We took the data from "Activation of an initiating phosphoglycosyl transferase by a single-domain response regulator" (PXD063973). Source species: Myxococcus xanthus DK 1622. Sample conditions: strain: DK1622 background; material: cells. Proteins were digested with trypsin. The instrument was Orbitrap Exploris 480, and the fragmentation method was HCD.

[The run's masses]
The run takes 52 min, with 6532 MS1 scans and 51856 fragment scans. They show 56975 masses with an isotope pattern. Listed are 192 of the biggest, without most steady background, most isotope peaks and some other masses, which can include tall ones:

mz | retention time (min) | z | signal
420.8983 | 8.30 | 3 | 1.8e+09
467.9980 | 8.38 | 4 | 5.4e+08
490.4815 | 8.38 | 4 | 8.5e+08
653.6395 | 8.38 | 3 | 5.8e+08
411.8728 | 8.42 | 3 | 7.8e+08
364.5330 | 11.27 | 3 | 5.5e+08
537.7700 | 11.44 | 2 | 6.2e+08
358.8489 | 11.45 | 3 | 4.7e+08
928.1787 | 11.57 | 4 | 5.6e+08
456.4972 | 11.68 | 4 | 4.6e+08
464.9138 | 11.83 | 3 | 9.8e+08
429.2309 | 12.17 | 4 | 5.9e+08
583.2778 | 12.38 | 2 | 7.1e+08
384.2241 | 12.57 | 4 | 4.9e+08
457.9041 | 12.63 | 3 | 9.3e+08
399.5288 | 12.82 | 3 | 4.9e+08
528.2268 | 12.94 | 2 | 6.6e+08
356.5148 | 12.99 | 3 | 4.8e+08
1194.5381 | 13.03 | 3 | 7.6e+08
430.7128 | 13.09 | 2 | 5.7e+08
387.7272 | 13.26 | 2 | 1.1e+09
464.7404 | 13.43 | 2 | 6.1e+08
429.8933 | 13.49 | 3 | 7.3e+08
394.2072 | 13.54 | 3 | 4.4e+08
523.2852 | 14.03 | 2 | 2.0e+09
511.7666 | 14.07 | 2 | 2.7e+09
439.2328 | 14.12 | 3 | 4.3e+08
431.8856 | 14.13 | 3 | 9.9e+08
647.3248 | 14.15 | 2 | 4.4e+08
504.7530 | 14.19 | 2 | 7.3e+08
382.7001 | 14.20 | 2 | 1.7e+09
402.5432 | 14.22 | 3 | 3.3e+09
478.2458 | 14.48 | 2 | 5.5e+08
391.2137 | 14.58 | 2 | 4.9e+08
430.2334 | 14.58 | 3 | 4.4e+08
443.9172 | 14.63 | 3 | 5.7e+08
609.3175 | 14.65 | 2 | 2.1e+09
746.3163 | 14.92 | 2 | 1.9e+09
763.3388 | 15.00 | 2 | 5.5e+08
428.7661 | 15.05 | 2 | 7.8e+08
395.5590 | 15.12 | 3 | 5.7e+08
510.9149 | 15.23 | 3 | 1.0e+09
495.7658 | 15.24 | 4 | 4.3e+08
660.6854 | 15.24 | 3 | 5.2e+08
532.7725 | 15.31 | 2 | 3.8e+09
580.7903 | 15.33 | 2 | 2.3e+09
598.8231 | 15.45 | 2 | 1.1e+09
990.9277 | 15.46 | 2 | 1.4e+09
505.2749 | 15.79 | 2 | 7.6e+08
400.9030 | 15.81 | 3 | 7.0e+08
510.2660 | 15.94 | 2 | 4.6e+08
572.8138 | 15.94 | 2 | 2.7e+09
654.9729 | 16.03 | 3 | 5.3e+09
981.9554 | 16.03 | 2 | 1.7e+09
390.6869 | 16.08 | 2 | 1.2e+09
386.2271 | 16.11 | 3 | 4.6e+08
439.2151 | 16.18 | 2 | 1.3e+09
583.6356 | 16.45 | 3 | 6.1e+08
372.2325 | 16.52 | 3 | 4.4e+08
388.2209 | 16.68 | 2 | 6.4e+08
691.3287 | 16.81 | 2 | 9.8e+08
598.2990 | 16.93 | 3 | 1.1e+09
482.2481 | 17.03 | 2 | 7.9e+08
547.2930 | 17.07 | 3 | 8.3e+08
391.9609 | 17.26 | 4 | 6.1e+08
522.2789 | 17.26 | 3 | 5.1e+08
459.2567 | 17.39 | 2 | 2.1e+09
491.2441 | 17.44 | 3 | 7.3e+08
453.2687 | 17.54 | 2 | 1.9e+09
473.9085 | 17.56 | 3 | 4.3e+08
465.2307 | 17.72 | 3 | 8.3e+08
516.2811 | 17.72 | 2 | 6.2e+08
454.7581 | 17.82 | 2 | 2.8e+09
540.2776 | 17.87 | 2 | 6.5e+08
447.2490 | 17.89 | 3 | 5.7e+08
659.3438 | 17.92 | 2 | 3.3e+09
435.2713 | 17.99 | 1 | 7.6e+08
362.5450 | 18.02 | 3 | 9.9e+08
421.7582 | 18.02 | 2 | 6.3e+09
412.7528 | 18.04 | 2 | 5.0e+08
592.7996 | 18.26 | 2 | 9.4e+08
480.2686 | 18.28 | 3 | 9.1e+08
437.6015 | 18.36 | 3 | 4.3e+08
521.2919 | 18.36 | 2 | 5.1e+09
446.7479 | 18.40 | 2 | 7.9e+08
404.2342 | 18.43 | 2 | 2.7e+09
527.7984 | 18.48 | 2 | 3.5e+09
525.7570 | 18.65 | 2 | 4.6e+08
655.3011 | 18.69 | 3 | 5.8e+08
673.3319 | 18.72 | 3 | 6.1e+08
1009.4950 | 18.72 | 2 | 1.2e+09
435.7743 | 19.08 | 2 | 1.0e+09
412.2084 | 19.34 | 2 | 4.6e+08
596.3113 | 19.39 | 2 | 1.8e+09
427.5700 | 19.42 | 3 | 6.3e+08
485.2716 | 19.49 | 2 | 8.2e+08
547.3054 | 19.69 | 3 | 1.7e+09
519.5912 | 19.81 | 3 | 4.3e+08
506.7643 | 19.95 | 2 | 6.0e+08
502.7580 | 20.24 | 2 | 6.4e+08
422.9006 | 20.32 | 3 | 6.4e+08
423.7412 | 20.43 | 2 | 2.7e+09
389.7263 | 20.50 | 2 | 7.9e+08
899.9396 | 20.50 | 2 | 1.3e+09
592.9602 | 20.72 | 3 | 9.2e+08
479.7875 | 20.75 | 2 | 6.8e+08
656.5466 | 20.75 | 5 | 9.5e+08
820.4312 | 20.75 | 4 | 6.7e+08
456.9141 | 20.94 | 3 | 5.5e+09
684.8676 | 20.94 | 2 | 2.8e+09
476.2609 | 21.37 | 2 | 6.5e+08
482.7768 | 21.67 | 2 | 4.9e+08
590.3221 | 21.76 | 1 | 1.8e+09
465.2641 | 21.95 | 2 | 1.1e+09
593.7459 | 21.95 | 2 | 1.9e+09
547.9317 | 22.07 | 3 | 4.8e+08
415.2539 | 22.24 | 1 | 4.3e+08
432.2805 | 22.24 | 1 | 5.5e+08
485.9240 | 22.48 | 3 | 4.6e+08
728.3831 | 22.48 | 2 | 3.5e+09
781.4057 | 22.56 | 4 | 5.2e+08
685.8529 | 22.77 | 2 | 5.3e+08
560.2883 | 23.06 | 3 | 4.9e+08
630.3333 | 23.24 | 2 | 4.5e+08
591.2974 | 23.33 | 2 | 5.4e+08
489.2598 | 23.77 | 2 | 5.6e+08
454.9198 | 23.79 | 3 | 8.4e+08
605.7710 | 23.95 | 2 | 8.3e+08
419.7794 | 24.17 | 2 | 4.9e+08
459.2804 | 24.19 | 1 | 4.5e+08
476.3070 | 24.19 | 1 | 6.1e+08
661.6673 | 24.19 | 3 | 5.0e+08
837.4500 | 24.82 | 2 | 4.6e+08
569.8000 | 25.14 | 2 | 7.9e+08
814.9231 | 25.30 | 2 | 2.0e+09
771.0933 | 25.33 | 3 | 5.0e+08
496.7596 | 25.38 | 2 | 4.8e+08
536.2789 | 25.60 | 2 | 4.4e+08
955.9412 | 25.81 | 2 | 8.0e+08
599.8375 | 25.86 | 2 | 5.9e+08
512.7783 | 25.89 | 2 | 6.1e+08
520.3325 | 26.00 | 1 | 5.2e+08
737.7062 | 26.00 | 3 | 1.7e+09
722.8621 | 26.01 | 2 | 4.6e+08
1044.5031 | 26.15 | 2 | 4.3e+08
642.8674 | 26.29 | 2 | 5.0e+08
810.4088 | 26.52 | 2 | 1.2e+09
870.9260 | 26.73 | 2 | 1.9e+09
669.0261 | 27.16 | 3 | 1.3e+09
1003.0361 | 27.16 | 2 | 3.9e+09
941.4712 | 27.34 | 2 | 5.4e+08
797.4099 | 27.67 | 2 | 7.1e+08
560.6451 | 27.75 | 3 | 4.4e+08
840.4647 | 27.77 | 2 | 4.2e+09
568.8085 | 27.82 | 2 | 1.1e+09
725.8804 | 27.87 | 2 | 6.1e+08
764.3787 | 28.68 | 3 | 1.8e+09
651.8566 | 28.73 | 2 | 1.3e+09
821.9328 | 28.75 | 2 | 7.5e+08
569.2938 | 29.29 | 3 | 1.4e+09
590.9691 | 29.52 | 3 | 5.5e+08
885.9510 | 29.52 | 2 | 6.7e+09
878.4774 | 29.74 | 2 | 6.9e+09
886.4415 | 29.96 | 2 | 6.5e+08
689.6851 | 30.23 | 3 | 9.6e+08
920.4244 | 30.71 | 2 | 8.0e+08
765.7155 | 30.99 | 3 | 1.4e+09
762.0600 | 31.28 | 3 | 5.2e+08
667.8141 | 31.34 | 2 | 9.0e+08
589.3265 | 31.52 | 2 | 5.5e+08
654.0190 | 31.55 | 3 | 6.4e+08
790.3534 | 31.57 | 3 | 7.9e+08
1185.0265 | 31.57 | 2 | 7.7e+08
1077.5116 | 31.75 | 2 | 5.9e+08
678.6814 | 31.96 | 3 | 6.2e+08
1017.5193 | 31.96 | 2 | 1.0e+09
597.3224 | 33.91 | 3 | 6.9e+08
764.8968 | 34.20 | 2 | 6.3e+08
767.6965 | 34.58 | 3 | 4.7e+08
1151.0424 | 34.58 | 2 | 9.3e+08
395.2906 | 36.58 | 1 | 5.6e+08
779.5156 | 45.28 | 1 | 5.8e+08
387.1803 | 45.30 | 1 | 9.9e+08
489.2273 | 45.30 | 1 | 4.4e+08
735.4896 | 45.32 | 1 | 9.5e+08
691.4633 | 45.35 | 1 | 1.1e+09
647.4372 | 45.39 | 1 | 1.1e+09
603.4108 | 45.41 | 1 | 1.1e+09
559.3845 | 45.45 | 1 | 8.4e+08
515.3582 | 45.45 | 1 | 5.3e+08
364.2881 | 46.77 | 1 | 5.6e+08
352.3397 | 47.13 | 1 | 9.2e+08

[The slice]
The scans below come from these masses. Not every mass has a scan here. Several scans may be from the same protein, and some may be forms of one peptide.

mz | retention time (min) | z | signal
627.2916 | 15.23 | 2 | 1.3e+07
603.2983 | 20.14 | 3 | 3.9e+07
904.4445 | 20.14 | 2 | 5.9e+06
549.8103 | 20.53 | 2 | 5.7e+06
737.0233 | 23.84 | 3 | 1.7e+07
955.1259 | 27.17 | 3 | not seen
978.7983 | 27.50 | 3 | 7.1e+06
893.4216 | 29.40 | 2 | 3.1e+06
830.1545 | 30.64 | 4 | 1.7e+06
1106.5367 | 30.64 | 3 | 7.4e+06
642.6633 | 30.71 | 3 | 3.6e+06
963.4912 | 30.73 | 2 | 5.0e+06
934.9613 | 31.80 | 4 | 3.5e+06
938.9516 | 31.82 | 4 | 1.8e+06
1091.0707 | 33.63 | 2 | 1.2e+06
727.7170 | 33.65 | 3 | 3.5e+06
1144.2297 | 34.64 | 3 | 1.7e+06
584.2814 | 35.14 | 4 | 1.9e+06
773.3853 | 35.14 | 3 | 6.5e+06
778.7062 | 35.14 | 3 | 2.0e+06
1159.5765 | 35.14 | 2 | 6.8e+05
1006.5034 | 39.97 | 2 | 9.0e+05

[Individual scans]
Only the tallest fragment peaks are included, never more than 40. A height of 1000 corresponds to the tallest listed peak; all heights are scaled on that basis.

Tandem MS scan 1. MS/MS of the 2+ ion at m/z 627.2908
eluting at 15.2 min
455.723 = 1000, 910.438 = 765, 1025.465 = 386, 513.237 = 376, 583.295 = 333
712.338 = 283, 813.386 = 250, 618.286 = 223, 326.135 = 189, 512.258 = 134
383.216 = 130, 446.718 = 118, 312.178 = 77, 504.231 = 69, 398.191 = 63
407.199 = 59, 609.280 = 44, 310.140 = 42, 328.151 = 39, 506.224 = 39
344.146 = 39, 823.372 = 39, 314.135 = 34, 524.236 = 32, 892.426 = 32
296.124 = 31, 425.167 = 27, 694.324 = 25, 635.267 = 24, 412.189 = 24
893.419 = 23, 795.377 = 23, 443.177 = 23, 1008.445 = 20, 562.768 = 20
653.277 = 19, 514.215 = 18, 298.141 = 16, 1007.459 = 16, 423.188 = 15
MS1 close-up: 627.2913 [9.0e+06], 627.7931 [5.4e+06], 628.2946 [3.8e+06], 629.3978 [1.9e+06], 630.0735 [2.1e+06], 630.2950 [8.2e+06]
Best hit: EVDPTEAEAHR
Assignment confidence: almost certain
Assigned peaks: 296.124 internal-DPT-H2O, 310.140 internal-PTE-H2O, 312.178 y2, 314.135 internal-DPT, 326.135 b3-H2O, 328.151 internal-PTE, 344.146 b3, 383.216 y3, 398.191 y7-H2O²⁺, 407.199 y7²⁺, 423.188 b4-H2O, 443.177 internal-DPTE, 446.718 y8-H2O²⁺, 455.723 y8²⁺, 504.231 y9-H2O²⁺, 512.258 y4, 513.237 y9²⁺, 524.236 b5-H2O, 562.768 y10²⁺, 583.295 y5, 618.286 prec-H2O²⁺, 653.277 b6-H2O, 694.324 y6-H2O, 712.338 y6, 795.377 y7-H2O, 813.386 y7, 892.426 y8-H2O, 893.419 y8-NH3, 910.438 y8, 1007.459 y9-H2O, 1008.445 y9-NH3, 1025.465 y9

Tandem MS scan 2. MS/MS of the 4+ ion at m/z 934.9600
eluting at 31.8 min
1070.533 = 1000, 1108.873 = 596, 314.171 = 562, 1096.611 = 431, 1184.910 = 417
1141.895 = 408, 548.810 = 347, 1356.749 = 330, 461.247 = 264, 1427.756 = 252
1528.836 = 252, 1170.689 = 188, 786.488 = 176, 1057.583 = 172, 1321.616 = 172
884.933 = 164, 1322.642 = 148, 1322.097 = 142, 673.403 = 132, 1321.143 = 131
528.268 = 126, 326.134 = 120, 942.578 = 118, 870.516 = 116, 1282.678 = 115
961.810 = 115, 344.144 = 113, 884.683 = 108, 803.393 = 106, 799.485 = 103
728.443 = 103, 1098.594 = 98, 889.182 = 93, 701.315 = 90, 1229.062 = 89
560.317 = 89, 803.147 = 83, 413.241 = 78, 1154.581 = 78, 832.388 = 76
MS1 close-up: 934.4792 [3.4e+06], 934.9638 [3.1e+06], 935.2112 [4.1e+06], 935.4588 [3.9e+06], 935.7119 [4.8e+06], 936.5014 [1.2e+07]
Best hit: AIEVDPTEAEAHRDAALC[Carbamidomethyl]QLELGEPEAAAQLLQR and a sodium ion in place of a proton (+21.982 Da), position not fixed by the fragments
Assignment confidence: about even
Assigned peaks: 314.171 b3, 326.134 internal-EVD-H2O, 344.144 internal-EVD, 413.241 b4, 528.268 b5, 548.810 y10²⁺, 728.443 y6, 799.485 y7, 870.516 y8, 1070.533 y29³⁺, 1096.611 y10, 1108.873 y30³⁺, 1141.895 y31³⁺, 1184.910 y32³⁺, 1282.678 y12

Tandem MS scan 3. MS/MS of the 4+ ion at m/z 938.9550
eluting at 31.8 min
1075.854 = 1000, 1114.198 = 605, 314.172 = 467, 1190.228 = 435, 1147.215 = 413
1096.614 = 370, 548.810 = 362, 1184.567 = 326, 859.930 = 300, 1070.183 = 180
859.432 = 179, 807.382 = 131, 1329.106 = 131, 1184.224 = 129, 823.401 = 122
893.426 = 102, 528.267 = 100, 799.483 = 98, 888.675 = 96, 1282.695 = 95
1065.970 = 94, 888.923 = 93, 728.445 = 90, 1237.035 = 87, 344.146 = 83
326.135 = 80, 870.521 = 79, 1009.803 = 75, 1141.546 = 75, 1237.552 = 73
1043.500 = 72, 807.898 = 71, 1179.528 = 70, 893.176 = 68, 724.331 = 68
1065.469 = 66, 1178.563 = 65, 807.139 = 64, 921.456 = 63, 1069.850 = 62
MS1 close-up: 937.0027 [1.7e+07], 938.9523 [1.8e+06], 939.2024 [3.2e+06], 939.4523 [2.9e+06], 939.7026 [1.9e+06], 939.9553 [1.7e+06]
Best hit: AIEVDPTEAEAHRDAALC[Carbamidomethyl]QLELGEPEAAAQLLQR and a potassium ion in place of a proton (+37.956 Da), position not fixed by the fragments
Assignment confidence: about even
Assigned peaks: 314.172 b3, 326.135 internal-EVD-H2O, 344.146 internal-EVD, 528.267 b5, 548.810 y10²⁺, 728.445 y6, 799.483 y7, 870.521 y8, 1043.500 y28³⁺, 1075.854 y29³⁺, 1096.614 y10, 1114.198 y30³⁺, 1147.215 y31³⁺, 1179.528 b21²⁺, 1190.228 y32³⁺, 1282.695 y12, 1329.106 b24²⁺

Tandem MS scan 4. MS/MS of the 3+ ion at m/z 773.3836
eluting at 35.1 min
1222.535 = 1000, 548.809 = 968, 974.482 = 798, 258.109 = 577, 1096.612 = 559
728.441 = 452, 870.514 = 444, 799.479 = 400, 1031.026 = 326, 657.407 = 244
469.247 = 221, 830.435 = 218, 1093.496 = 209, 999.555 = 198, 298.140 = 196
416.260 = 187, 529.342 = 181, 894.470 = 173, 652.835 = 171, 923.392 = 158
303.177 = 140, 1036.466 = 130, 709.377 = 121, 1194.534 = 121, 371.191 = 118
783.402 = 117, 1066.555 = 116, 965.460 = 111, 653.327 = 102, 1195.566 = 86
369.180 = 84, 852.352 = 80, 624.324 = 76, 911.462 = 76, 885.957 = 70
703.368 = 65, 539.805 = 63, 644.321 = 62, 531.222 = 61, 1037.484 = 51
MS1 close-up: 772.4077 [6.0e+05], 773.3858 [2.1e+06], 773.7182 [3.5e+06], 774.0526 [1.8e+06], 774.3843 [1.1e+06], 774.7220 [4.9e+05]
Best hit: DAALC[Carbamidomethyl]QLELGEPEAAAQLLQR with a sodium ion in place of a proton (+21.982 Da) (unlocalised)
Assignment confidence: highly likely
Assigned peaks: 258.109 b3, 298.140 internal-PEA, 303.177 y2, 369.180 internal-PEAA, 371.191 b4, 416.260 y3, 529.342 y4, 531.222 b5, 539.805 y10-H2O²⁺, 548.809 y10²⁺, 624.324 y11²⁺, 644.321 y12-NH3²⁺, 652.835 y12²⁺, 657.407 y5, 709.377 y13²⁺, 728.441 y6, 799.479 y7, 830.435 y15²⁺, 870.514 y8, 885.957 y16-NH3²⁺, 894.470 y16²⁺, 965.460 y17-H2O²⁺, 974.482 y17²⁺, 999.555 y9, 1031.026 y18²⁺, 1066.555 y19²⁺, 1096.612 y10, 1222.535 b11

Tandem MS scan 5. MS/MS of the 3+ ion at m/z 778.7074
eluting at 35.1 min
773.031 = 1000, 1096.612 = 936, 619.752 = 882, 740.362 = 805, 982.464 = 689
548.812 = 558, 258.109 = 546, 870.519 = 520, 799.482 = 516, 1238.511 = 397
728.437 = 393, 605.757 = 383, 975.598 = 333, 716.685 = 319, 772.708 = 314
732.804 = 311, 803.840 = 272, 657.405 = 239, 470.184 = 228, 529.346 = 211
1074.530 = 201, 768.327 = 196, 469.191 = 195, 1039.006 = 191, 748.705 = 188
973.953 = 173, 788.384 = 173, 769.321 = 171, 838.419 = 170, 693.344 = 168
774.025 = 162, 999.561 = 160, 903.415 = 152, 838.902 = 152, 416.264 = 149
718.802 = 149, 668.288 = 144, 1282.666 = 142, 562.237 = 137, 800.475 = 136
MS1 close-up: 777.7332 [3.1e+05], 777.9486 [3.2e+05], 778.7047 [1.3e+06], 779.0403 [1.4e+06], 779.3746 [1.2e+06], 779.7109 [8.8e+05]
Against scan 4, this peptide measures about 15.97 Da heavier. Shared peaks include scan 4's y4, y5, y6, y7, y8, y9, y10 and y10²⁺. Moved by the same mass, divided by the ion's charge: scan 4's b11 to 1238.511, y15²⁺ to 838.419, y17²⁺ to 982.464, y18²⁺ to 1039.006, y19²⁺ to 1074.530.
Best hit: DAALC[Carbamidomethyl]QLELGEPEAAAQLLQR, carrying a calcium ion in place of two protons (+37.947 Da) at an undetermined site
Assignment confidence: highly likely
Assigned peaks: 258.109 b3, 416.264 y3, 529.346 y4, 548.812 y10²⁺, 657.405 y5, 716.685 y19³⁺, 728.437 y6, 740.362 y20³⁺, 772.708 prec-H2O³⁺, 773.031 prec-NH3³⁺, 799.482 y7, 838.419 y15²⁺, 870.519 y8, 973.953 y17-NH3²⁺, 982.464 y17²⁺, 999.561 y9, 1039.006 y18²⁺, 1074.530 y19²⁺, 1096.612 y10, 1238.511 b11, 1282.666 y12

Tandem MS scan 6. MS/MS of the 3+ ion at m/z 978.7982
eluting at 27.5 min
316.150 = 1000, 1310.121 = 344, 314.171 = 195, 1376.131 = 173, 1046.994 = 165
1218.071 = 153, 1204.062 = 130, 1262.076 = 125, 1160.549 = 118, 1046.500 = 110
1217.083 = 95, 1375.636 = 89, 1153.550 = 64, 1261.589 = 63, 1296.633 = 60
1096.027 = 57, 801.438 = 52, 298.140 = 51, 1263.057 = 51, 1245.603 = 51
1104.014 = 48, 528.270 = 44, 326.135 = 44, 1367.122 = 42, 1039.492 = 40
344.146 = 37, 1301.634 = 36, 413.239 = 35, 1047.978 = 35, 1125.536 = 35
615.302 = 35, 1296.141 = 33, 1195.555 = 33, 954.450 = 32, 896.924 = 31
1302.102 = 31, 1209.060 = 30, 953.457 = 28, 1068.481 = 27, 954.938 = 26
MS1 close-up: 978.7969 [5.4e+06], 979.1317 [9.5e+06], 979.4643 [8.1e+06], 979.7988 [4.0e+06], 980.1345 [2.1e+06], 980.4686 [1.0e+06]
Best hit: AIEVDPTEAEAHRDAALC[Carbamidomethyl]QLELGEPEA
Assignment confidence: highly likely
Assigned peaks: 298.140 y3-H2O, 314.171 b3, 316.150 y3, 326.135 internal-EVD-H2O, 344.146 internal-EVD, 413.239 b4, 528.270 b5, 615.302 y6, 1039.492 b19²⁺, 1096.027 b20²⁺, 1160.549 b21²⁺, 1195.555 y22-NH3²⁺, 1204.062 y22²⁺, 1217.083 b22²⁺, 1245.603 b23²⁺, 1261.589 y23²⁺, 1302.102 y24-H2O²⁺, 1310.121 b24²⁺, 1367.122 y25-NH3²⁺, 1375.636 y25²⁺, 1376.131 y25²⁺ 13C

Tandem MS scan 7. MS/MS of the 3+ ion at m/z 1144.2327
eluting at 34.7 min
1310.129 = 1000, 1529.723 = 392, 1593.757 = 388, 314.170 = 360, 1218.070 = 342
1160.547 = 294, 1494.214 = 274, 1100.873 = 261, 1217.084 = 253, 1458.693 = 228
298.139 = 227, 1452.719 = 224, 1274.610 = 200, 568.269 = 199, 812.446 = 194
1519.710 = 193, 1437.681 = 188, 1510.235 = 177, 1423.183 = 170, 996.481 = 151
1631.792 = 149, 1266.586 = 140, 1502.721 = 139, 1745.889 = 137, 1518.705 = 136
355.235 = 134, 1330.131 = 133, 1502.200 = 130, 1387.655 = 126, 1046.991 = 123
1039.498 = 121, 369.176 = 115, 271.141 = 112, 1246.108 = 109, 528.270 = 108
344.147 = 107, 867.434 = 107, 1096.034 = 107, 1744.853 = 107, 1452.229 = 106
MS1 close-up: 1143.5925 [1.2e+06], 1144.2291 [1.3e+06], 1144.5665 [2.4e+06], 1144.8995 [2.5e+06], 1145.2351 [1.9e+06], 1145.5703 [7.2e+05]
Relative to scan 6, this peptide measures about 496.30 Da heavier. Shared peaks include that scan's b3, b5, b19²⁺, b20²⁺, b21²⁺, b22²⁺ and b24²⁺. Moved by the same mass, divided by the ion's charge: scan 6's y3 to 812.446 (y8 here), y22²⁺ to 1452.229 (y27²⁺ here).
Best hit: AIEVDPTEAEAHRDAALC[Carbamidomethyl]QLELGEPEAAAQLL
Assignment confidence: highly likely
Assigned peaks: 271.141 internal-AAQ, 298.139 internal-PEA, 314.170 b3, 344.147 internal-EVD, 355.235 y3-H2O, 369.176 internal-PEAA, 528.270 b5, 812.446 y8, 1039.498 b19²⁺, 1096.034 b20²⁺, 1160.547 b21²⁺, 1217.084 b22²⁺, 1310.129 b24²⁺, 1423.183 b26²⁺, 1452.229 y27²⁺, 1452.719 y27²⁺ 13C, 1458.693 b27²⁺, 1494.214 b28²⁺, 1529.723 b29²⁺, 1593.757 b30²⁺

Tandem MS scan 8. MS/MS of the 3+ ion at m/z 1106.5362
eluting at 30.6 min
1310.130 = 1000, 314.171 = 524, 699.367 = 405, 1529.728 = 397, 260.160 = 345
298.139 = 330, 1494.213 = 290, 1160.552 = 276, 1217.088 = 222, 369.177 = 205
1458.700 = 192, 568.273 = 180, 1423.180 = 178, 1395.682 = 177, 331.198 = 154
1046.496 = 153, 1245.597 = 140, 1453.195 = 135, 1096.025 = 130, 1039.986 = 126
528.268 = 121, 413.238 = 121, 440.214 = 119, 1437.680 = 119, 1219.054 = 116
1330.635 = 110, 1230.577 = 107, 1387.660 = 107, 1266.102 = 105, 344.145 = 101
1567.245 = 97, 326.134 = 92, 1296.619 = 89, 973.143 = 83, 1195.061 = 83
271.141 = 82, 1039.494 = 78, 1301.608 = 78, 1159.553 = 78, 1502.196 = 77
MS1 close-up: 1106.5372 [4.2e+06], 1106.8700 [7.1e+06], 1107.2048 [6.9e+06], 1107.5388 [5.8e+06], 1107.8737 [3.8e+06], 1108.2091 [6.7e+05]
Against scan 7, this peptide measures about 113.09 Da lighter. The peaks in common include scan 7's b20²⁺, b21²⁺, b22²⁺, b24²⁺, b26²⁺, b27²⁺, b28²⁺ and b29²⁺. Shifted by that mass, divided by the ion's charge: that scan's y8 to 699.367 (y7 here), y27²⁺ to 1395.682 (y26²⁺ here).
Best hit: AIEVDPTEAEAHRDAALC[Carbamidomethyl]QLELGEPEAAAQL
Assignment confidence: almost certain
Assigned peaks: 260.160 y2, 271.141 internal-AAQ, 298.139 internal-PEA, 314.171 b3, 326.134 internal-EVD-H2O, 331.198 y3, 344.145 internal-EVD, 369.177 internal-PEAA, 413.238 b4, 440.214 internal-PEAAA, 528.268 b5, 568.273 internal-PEAAAQ, 699.367 y7, 1039.494 b19²⁺, 1039.986 b19²⁺ 13C, 1096.025 b20²⁺, 1160.552 b21²⁺, 1217.088 b22²⁺, 1245.597 b23²⁺, 1296.619 y24²⁺, 1301.608 b24-NH3²⁺, 1310.130 b24²⁺, 1395.682 y26²⁺, 1423.180 b26²⁺, 1453.195 y27²⁺, 1458.700 b27²⁺, 1494.213 b28²⁺, 1529.728 b29²⁺, 1567.245 y29²⁺

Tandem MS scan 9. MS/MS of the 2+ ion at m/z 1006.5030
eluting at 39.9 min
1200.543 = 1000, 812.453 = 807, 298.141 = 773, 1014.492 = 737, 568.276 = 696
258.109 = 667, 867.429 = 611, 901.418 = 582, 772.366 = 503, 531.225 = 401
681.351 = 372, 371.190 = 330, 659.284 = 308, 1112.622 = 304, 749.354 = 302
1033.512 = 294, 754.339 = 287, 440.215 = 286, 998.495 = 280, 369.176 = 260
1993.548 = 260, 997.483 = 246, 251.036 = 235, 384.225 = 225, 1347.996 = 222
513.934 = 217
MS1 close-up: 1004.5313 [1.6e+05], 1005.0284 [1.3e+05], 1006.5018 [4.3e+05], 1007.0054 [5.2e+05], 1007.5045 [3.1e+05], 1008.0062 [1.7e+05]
Against scan 4, this peptide measures about 306.14 Da lighter. The peaks in common include that scan's b3, b4 and b5.
Best hit: DAALC[Carbamidomethyl]QLELGEPEAAAQLL
Assignment confidence: highly likely
Assigned peaks: 258.109 b3, 298.141 internal-PEA, 369.176 internal-PEAA, 371.190 b4, 384.225 internal-AAQL, 440.215 internal-PEAAA, 531.225 b5, 568.276 internal-PEAAAQ, 659.284 b6, 772.366 b7, 812.453 y8, 901.418 b8, 1014.492 b9, 1200.543 b11

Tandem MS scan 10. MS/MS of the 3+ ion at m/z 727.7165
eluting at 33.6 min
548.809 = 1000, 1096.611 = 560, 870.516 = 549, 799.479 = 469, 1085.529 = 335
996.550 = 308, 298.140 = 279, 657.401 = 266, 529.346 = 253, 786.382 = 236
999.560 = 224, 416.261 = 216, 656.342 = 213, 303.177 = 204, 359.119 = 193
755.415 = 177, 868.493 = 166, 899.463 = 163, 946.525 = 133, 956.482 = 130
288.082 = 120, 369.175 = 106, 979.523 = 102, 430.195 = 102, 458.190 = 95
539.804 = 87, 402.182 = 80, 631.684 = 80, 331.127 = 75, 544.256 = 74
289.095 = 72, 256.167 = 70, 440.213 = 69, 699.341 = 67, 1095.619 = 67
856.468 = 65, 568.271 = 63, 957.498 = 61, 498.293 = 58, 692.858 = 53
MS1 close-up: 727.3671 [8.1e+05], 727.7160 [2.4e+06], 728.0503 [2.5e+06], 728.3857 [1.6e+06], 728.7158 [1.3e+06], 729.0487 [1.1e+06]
Compared with scan 4, this peptide measures about 137.00 Da lighter. Recurring here: scan 4's y3, y4, y5, y7, y8, y9, y10 and y10²⁺. Moved by the same mass: scan 4's b11 to 1085.529 (b10 here).
Best hit: AALC[Carbamidomethyl]QLELGEPEAAAQLLQR
Assignment confidence: almost certain
Assigned peaks: 256.167 b3, 289.095 internal-C[Carbamidomethyl]Q, 298.140 internal-PEA, 303.177 y2, 369.175 internal-PEAA, 402.182 internal-LC[Carbamidomethyl]Q, 416.261 y3, 440.213 internal-PEAAA, 529.346 y4, 539.804 y10-H2O²⁺, 544.256 b5, 548.809 y10²⁺, 568.271 internal-PEAAAQ, 657.401 y5, 786.382 b7, 799.479 y7, 870.516 y8, 899.463 b8, 956.482 b9, 999.560 y9, 1085.529 b10, 1096.611 y10

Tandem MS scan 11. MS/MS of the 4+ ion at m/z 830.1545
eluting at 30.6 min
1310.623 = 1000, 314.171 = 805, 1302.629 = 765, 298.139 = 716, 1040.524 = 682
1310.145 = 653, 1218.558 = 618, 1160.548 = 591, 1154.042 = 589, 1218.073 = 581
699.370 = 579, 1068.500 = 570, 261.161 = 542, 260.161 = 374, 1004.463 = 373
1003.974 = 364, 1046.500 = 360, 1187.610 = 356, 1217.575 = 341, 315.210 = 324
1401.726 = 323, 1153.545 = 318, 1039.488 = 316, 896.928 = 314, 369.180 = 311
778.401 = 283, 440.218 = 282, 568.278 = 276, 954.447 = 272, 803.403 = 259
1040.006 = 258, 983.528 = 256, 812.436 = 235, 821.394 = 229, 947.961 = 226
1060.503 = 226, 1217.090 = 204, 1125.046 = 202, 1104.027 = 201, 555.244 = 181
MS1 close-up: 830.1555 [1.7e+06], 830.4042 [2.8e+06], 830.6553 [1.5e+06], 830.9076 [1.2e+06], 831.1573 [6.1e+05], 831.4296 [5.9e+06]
The same neutral mass as scan 8, at another charge and at about the same time. Shared peaks include that scan's b3, b19²⁺, b21²⁺, b22²⁺, y2 and y7.
Best hit: AIEVDPTEAEAHRDAALC[Carbamidomethyl]QLELGEPEAAAQL
Assignment confidence: about even
Assigned peaks: 260.161 y2, 298.139 internal-PEA, 314.171 b3, 369.180 internal-PEAA, 699.370 y7, 1039.488 b19²⁺, 1160.548 b21²⁺, 1217.090 b22²⁺

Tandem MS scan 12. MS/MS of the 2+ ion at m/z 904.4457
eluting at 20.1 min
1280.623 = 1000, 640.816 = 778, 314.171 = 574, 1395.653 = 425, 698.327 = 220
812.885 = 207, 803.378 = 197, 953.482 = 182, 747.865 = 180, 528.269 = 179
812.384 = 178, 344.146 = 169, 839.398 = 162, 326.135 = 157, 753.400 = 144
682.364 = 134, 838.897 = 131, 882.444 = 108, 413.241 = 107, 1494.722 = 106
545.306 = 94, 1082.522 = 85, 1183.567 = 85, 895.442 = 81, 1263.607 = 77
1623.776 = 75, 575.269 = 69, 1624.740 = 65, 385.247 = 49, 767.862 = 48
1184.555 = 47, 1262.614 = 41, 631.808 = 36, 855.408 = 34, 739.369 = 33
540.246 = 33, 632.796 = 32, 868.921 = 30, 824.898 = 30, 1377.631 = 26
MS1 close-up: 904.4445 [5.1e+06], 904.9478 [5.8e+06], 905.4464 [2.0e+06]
Relative to scan 6, this peptide measures about 1126.50 Da lighter. Recurring here: that scan's b3, b4 and b5. Moved by the same mass, divided by the ion's charge: scan 6's y22²⁺ to 640.816 (y12²⁺ here), y23²⁺ to 698.327 (y13²⁺ here), y25²⁺ to 812.384 (y15²⁺ here).
Best hit: AIEVDPTEAEAHRDAAL
Assignment confidence: almost certain
Assigned peaks: 314.171 b3, 326.135 internal-EVD-H2O, 344.146 internal-EVD, 385.247 a4, 413.241 b4, 528.269 b5, 545.306 y5, 631.808 y12-H2O²⁺, 640.816 y12²⁺, 682.364 y6, 698.327 y13²⁺, 747.865 y14²⁺, 753.400 y7, 767.862 b14²⁺, 803.378 b15²⁺, 812.384 y15²⁺, 812.885 y15²⁺ 13C, 838.897 b16²⁺, 839.398 b16²⁺ 13C, 855.408 b8, 868.921 y16²⁺, 882.444 y8, 895.442 prec-H2O²⁺, 953.482 y9, 1082.522 y10, 1183.567 y11, 1262.614 y12-H2O, 1280.623 y12, 1377.631 y13-H2O, 1395.653 y13, 1494.722 y14, 1623.776 y15

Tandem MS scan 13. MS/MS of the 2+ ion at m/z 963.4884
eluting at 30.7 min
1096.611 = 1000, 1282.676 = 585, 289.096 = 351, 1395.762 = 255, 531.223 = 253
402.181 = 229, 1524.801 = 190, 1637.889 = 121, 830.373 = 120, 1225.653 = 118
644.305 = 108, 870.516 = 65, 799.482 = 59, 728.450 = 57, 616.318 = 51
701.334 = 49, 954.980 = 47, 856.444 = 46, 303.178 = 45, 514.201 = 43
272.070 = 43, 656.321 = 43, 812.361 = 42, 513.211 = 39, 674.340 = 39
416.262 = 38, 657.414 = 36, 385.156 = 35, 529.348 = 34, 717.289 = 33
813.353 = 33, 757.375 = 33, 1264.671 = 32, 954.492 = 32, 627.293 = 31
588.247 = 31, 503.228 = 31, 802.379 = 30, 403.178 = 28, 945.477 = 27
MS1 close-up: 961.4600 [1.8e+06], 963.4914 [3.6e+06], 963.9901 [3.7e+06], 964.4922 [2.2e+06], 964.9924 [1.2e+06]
Compared with scan 10, the neutral mass is about 255.17 Da lighter. Recurring here: scan 10's y2, y3, y4, y7, y8 and y10. Moved by the same mass: scan 10's b5 to 289.096 (b2 here), b7 to 531.223 (b4 here), b8 to 644.305 (b5 here), b10 to 830.373 (b7 here).
Best hit: C[Carbamidomethyl]QLELGEPEAAAQLLQR
Assignment confidence: almost certain
Assigned peaks: 272.070 b2-NH3, 289.096 b2, 303.178 y2, 385.156 b3-NH3, 402.181 b3, 416.262 y3, 503.228 a4, 513.211 b4-H2O, 514.201 b4-NH3, 529.348 y4, 531.223 b4, 644.305 b5, 701.334 b6, 728.450 y6, 799.482 y7, 802.379 a7, 812.361 b7-H2O, 813.353 b7-NH3, 830.373 b7, 870.516 y8, 954.492 prec-H2O²⁺, 954.980 prec-NH3²⁺, 1096.611 y10, 1225.653 y11, 1264.671 y12-H2O, 1282.676 y12, 1395.762 y13, 1524.801 y14, 1637.889 y15

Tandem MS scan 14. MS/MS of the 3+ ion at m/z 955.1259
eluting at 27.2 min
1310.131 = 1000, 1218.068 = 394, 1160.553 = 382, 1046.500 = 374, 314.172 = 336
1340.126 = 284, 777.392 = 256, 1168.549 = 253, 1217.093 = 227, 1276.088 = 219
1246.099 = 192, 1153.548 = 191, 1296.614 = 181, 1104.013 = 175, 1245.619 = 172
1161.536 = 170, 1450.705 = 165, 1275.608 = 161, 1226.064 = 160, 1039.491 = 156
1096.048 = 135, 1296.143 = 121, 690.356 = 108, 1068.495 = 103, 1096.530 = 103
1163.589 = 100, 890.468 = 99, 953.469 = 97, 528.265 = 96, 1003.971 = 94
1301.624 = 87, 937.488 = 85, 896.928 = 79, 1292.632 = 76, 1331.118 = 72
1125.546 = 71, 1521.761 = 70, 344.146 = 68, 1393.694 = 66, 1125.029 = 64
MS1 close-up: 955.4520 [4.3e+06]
Relative to scan 6, this peptide measures about 71.02 Da lighter. Shared peaks include scan 6's b3, b5, b19²⁺, b20²⁺, b21²⁺, b22²⁺, b23²⁺ and b24²⁺. Shifted by that mass, divided by the ion's charge: that scan's y22²⁺ to 1168.549 (y21²⁺ here), y23²⁺ to 1226.064 (y22²⁺ here), y25²⁺ to 1340.126 (y24²⁺ here).
Best hit: AIEVDPTEAEAHRDAALC[Carbamidomethyl]QLELGEPE
Assignment confidence: highly likely
Assigned peaks: 314.172 b3, 344.146 internal-EVD, 528.265 b5, 1039.491 b19²⁺, 1096.048 b20²⁺, 1160.553 b21²⁺, 1168.549 y21²⁺, 1217.093 b22²⁺, 1226.064 y22²⁺, 1245.619 b23²⁺, 1275.608 y23²⁺, 1301.624 b24-NH3²⁺, 1310.131 b24²⁺, 1331.118 y24-H2O²⁺, 1340.126 y24²⁺

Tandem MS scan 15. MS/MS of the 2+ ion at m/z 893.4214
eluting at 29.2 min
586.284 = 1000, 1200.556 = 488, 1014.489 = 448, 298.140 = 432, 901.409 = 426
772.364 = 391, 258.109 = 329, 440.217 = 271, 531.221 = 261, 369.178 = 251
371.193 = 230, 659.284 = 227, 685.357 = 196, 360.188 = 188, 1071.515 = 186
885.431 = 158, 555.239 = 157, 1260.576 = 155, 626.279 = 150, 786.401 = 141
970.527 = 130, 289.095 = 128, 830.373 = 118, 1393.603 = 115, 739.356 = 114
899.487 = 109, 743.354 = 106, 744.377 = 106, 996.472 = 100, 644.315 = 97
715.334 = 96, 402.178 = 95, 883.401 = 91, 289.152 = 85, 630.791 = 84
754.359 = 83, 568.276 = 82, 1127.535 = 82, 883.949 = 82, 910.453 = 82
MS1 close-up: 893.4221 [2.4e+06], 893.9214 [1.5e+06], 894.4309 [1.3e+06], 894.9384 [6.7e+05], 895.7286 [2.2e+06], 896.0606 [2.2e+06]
Against scan 9, this peptide measures about 226.16 Da lighter. Shared peaks include scan 9's b3, b4, b5, b6, b7, b8, b9 and b11. Moved by the same mass: that scan's y8 to 586.284 (y6 here).
Best hit: DAALC[Carbamidomethyl]QLELGEPEAAAQ
Assignment confidence: almost certain
Assigned peaks: 258.109 b3, 289.095 internal-C[Carbamidomethyl]Q, 289.152 y3, 298.140 internal-PEA, 360.188 y4, 369.178 internal-PEAA, 371.193 b4, 402.178 internal-LC[Carbamidomethyl]Q, 440.217 internal-PEAAA, 531.221 b5, 568.276 y6-H2O, 586.284 y6, 659.284 b6, 715.334 y7, 744.377 a7, 754.359 b7-H2O, 772.364 b7, 883.401 b8-H2O, 885.431 y9, 901.409 b8, 996.472 b9-H2O, 1014.489 b9, 1071.515 b10, 1200.556 b11

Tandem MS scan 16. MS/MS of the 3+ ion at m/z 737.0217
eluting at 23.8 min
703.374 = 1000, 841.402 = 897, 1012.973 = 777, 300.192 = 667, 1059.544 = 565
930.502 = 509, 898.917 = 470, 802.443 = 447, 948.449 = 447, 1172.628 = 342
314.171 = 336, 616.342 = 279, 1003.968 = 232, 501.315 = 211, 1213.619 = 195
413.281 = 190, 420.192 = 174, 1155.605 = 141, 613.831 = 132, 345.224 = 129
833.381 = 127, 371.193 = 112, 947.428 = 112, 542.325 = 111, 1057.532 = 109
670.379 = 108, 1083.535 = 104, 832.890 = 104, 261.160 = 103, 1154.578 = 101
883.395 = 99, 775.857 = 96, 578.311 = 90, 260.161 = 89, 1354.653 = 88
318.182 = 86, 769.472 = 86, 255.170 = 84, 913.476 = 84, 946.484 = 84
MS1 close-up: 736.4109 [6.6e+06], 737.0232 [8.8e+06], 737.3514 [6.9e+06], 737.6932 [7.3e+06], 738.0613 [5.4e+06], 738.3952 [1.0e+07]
Compared with scan 12, this peptide measures about 401.17 Da heavier. The peaks in common include that scan's b3. Moved by the same mass, divided by the ion's charge: that scan's y5 to 946.484 (y8 here), y6 to 1083.535 (y9 here), y7 to 1154.578 (y10 here), y9 to 1354.653 (y12 here), y12²⁺ to 841.402 (y15²⁺ here).
Best hit: AIEVDPTEAEAHRDAALC[Carbamidomethyl]QL
Assignment confidence: almost certain
Assigned peaks: 260.161 y2, 314.171 b3, 371.193 internal-DAAL, 420.192 y3, 832.890 y15-NH3²⁺, 841.402 y15²⁺, 898.917 y16²⁺, 946.484 y8, 948.449 y17²⁺, 1003.968 y18-H2O²⁺, 1012.973 y18²⁺, 1083.535 y9, 1154.578 y10, 1354.653 y12

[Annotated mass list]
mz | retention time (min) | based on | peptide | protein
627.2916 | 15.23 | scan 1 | EVDPTEAEAHR | Tetratricopeptide repeat protein (Q1D7F6)
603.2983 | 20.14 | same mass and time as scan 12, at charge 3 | AIEVDPTEAEAHRDAAL | Tetratricopeptide repeat protein (Q1D7F6)
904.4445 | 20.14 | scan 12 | AIEVDPTEAEAHRDAAL | Tetratricopeptide repeat protein (Q1D7F6)
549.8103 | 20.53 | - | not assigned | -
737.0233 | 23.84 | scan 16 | AIEVDPTEAEAHRDAALC[Carbamidomethyl]QL | Tetratricopeptide repeat protein (Q1D7F6)
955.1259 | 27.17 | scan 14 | AIEVDPTEAEAHRDAALC[Carbamidomethyl]QLELGEPE | Tetratricopeptide repeat protein (Q1D7F6)
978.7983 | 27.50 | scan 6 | AIEVDPTEAEAHRDAALC[Carbamidomethyl]QLELGEPEA | Tetratricopeptide repeat protein (Q1D7F6)
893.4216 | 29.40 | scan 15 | DAALC[Carbamidomethyl]QLELGEPEAAAQ | Tetratricopeptide repeat protein (Q1D7F6)
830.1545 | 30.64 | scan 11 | AIEVDPTEAEAHRDAALC[Carbamidomethyl]QLELGEPEAAAQL (uncertain) | Tetratricopeptide repeat protein (Q1D7F6), if the peptide is right
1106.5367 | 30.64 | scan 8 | AIEVDPTEAEAHRDAALC[Carbamidomethyl]QLELGEPEAAAQL | Tetratricopeptide repeat protein (Q1D7F6)
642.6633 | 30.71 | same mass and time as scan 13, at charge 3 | C[Carbamidomethyl]QLELGEPEAAAQLLQR | Tetratricopeptide repeat protein (Q1D7F6)
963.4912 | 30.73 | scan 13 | C[Carbamidomethyl]QLELGEPEAAAQLLQR | Tetratricopeptide repeat protein (Q1D7F6)
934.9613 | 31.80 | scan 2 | AIEVDPTEAEAHRDAALC[Carbamidomethyl]QLELGEPEAAAQLLQR and a sodium ion in place of a proton (+21.982 Da), position not fixed by the fragments (only a guess) | Tetratricopeptide repeat protein (Q1D7F6), if the peptide is right
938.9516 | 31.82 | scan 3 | AIEVDPTEAEAHRDAALC[Carbamidomethyl]QLELGEPEAAAQLLQR, carrying a potassium ion in place of a proton (+37.956 Da) at an undetermined site (only a guess) | Tetratricopeptide repeat protein (Q1D7F6), if the peptide is right
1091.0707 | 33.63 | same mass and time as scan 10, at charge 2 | AALC[Carbamidomethyl]QLELGEPEAAAQLLQR | Tetratricopeptide repeat protein (Q1D7F6)
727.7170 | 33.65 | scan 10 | AALC[Carbamidomethyl]QLELGEPEAAAQLLQR | Tetratricopeptide repeat protein (Q1D7F6)
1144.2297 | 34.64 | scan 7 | AIEVDPTEAEAHRDAALC[Carbamidomethyl]QLELGEPEAAAQLL | Tetratricopeptide repeat protein (Q1D7F6)
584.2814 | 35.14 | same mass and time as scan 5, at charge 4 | DAALC[Carbamidomethyl]QLELGEPEAAAQLLQR with a calcium ion in place of two protons (+37.947 Da); the site is not settled | Tetratricopeptide repeat protein (Q1D7F6)
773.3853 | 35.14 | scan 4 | DAALC[Carbamidomethyl]QLELGEPEAAAQLLQR + a sodium ion in place of a proton (+21.982 Da) (site open) | Tetratricopeptide repeat protein (Q1D7F6)
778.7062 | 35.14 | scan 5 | DAALC[Carbamidomethyl]QLELGEPEAAAQLLQR with a calcium ion in place of two protons (+37.947 Da) (unlocalised) | Tetratricopeptide repeat protein (Q1D7F6)
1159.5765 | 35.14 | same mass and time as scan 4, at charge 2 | DAALC[Carbamidomethyl]QLELGEPEAAAQLLQR with a sodium ion in place of a proton (+21.982 Da) (unlocalised) | Tetratricopeptide repeat protein (Q1D7F6)
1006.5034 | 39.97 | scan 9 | DAALC[Carbamidomethyl]QLELGEPEAAAQLL | Tetratricopeptide repeat protein (Q1D7F6)

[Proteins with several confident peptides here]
- Scans 1, 4, 5, 6, 7, 8, 9, 10, 12, 13, 14, 15 and 16: 12 peptides of Tetratricopeptide repeat protein (MXAN_3218, Q1D7F6). These scans cover residues 65-98 of its 188 residues. Scans 2, 3 and 11 may belong here too.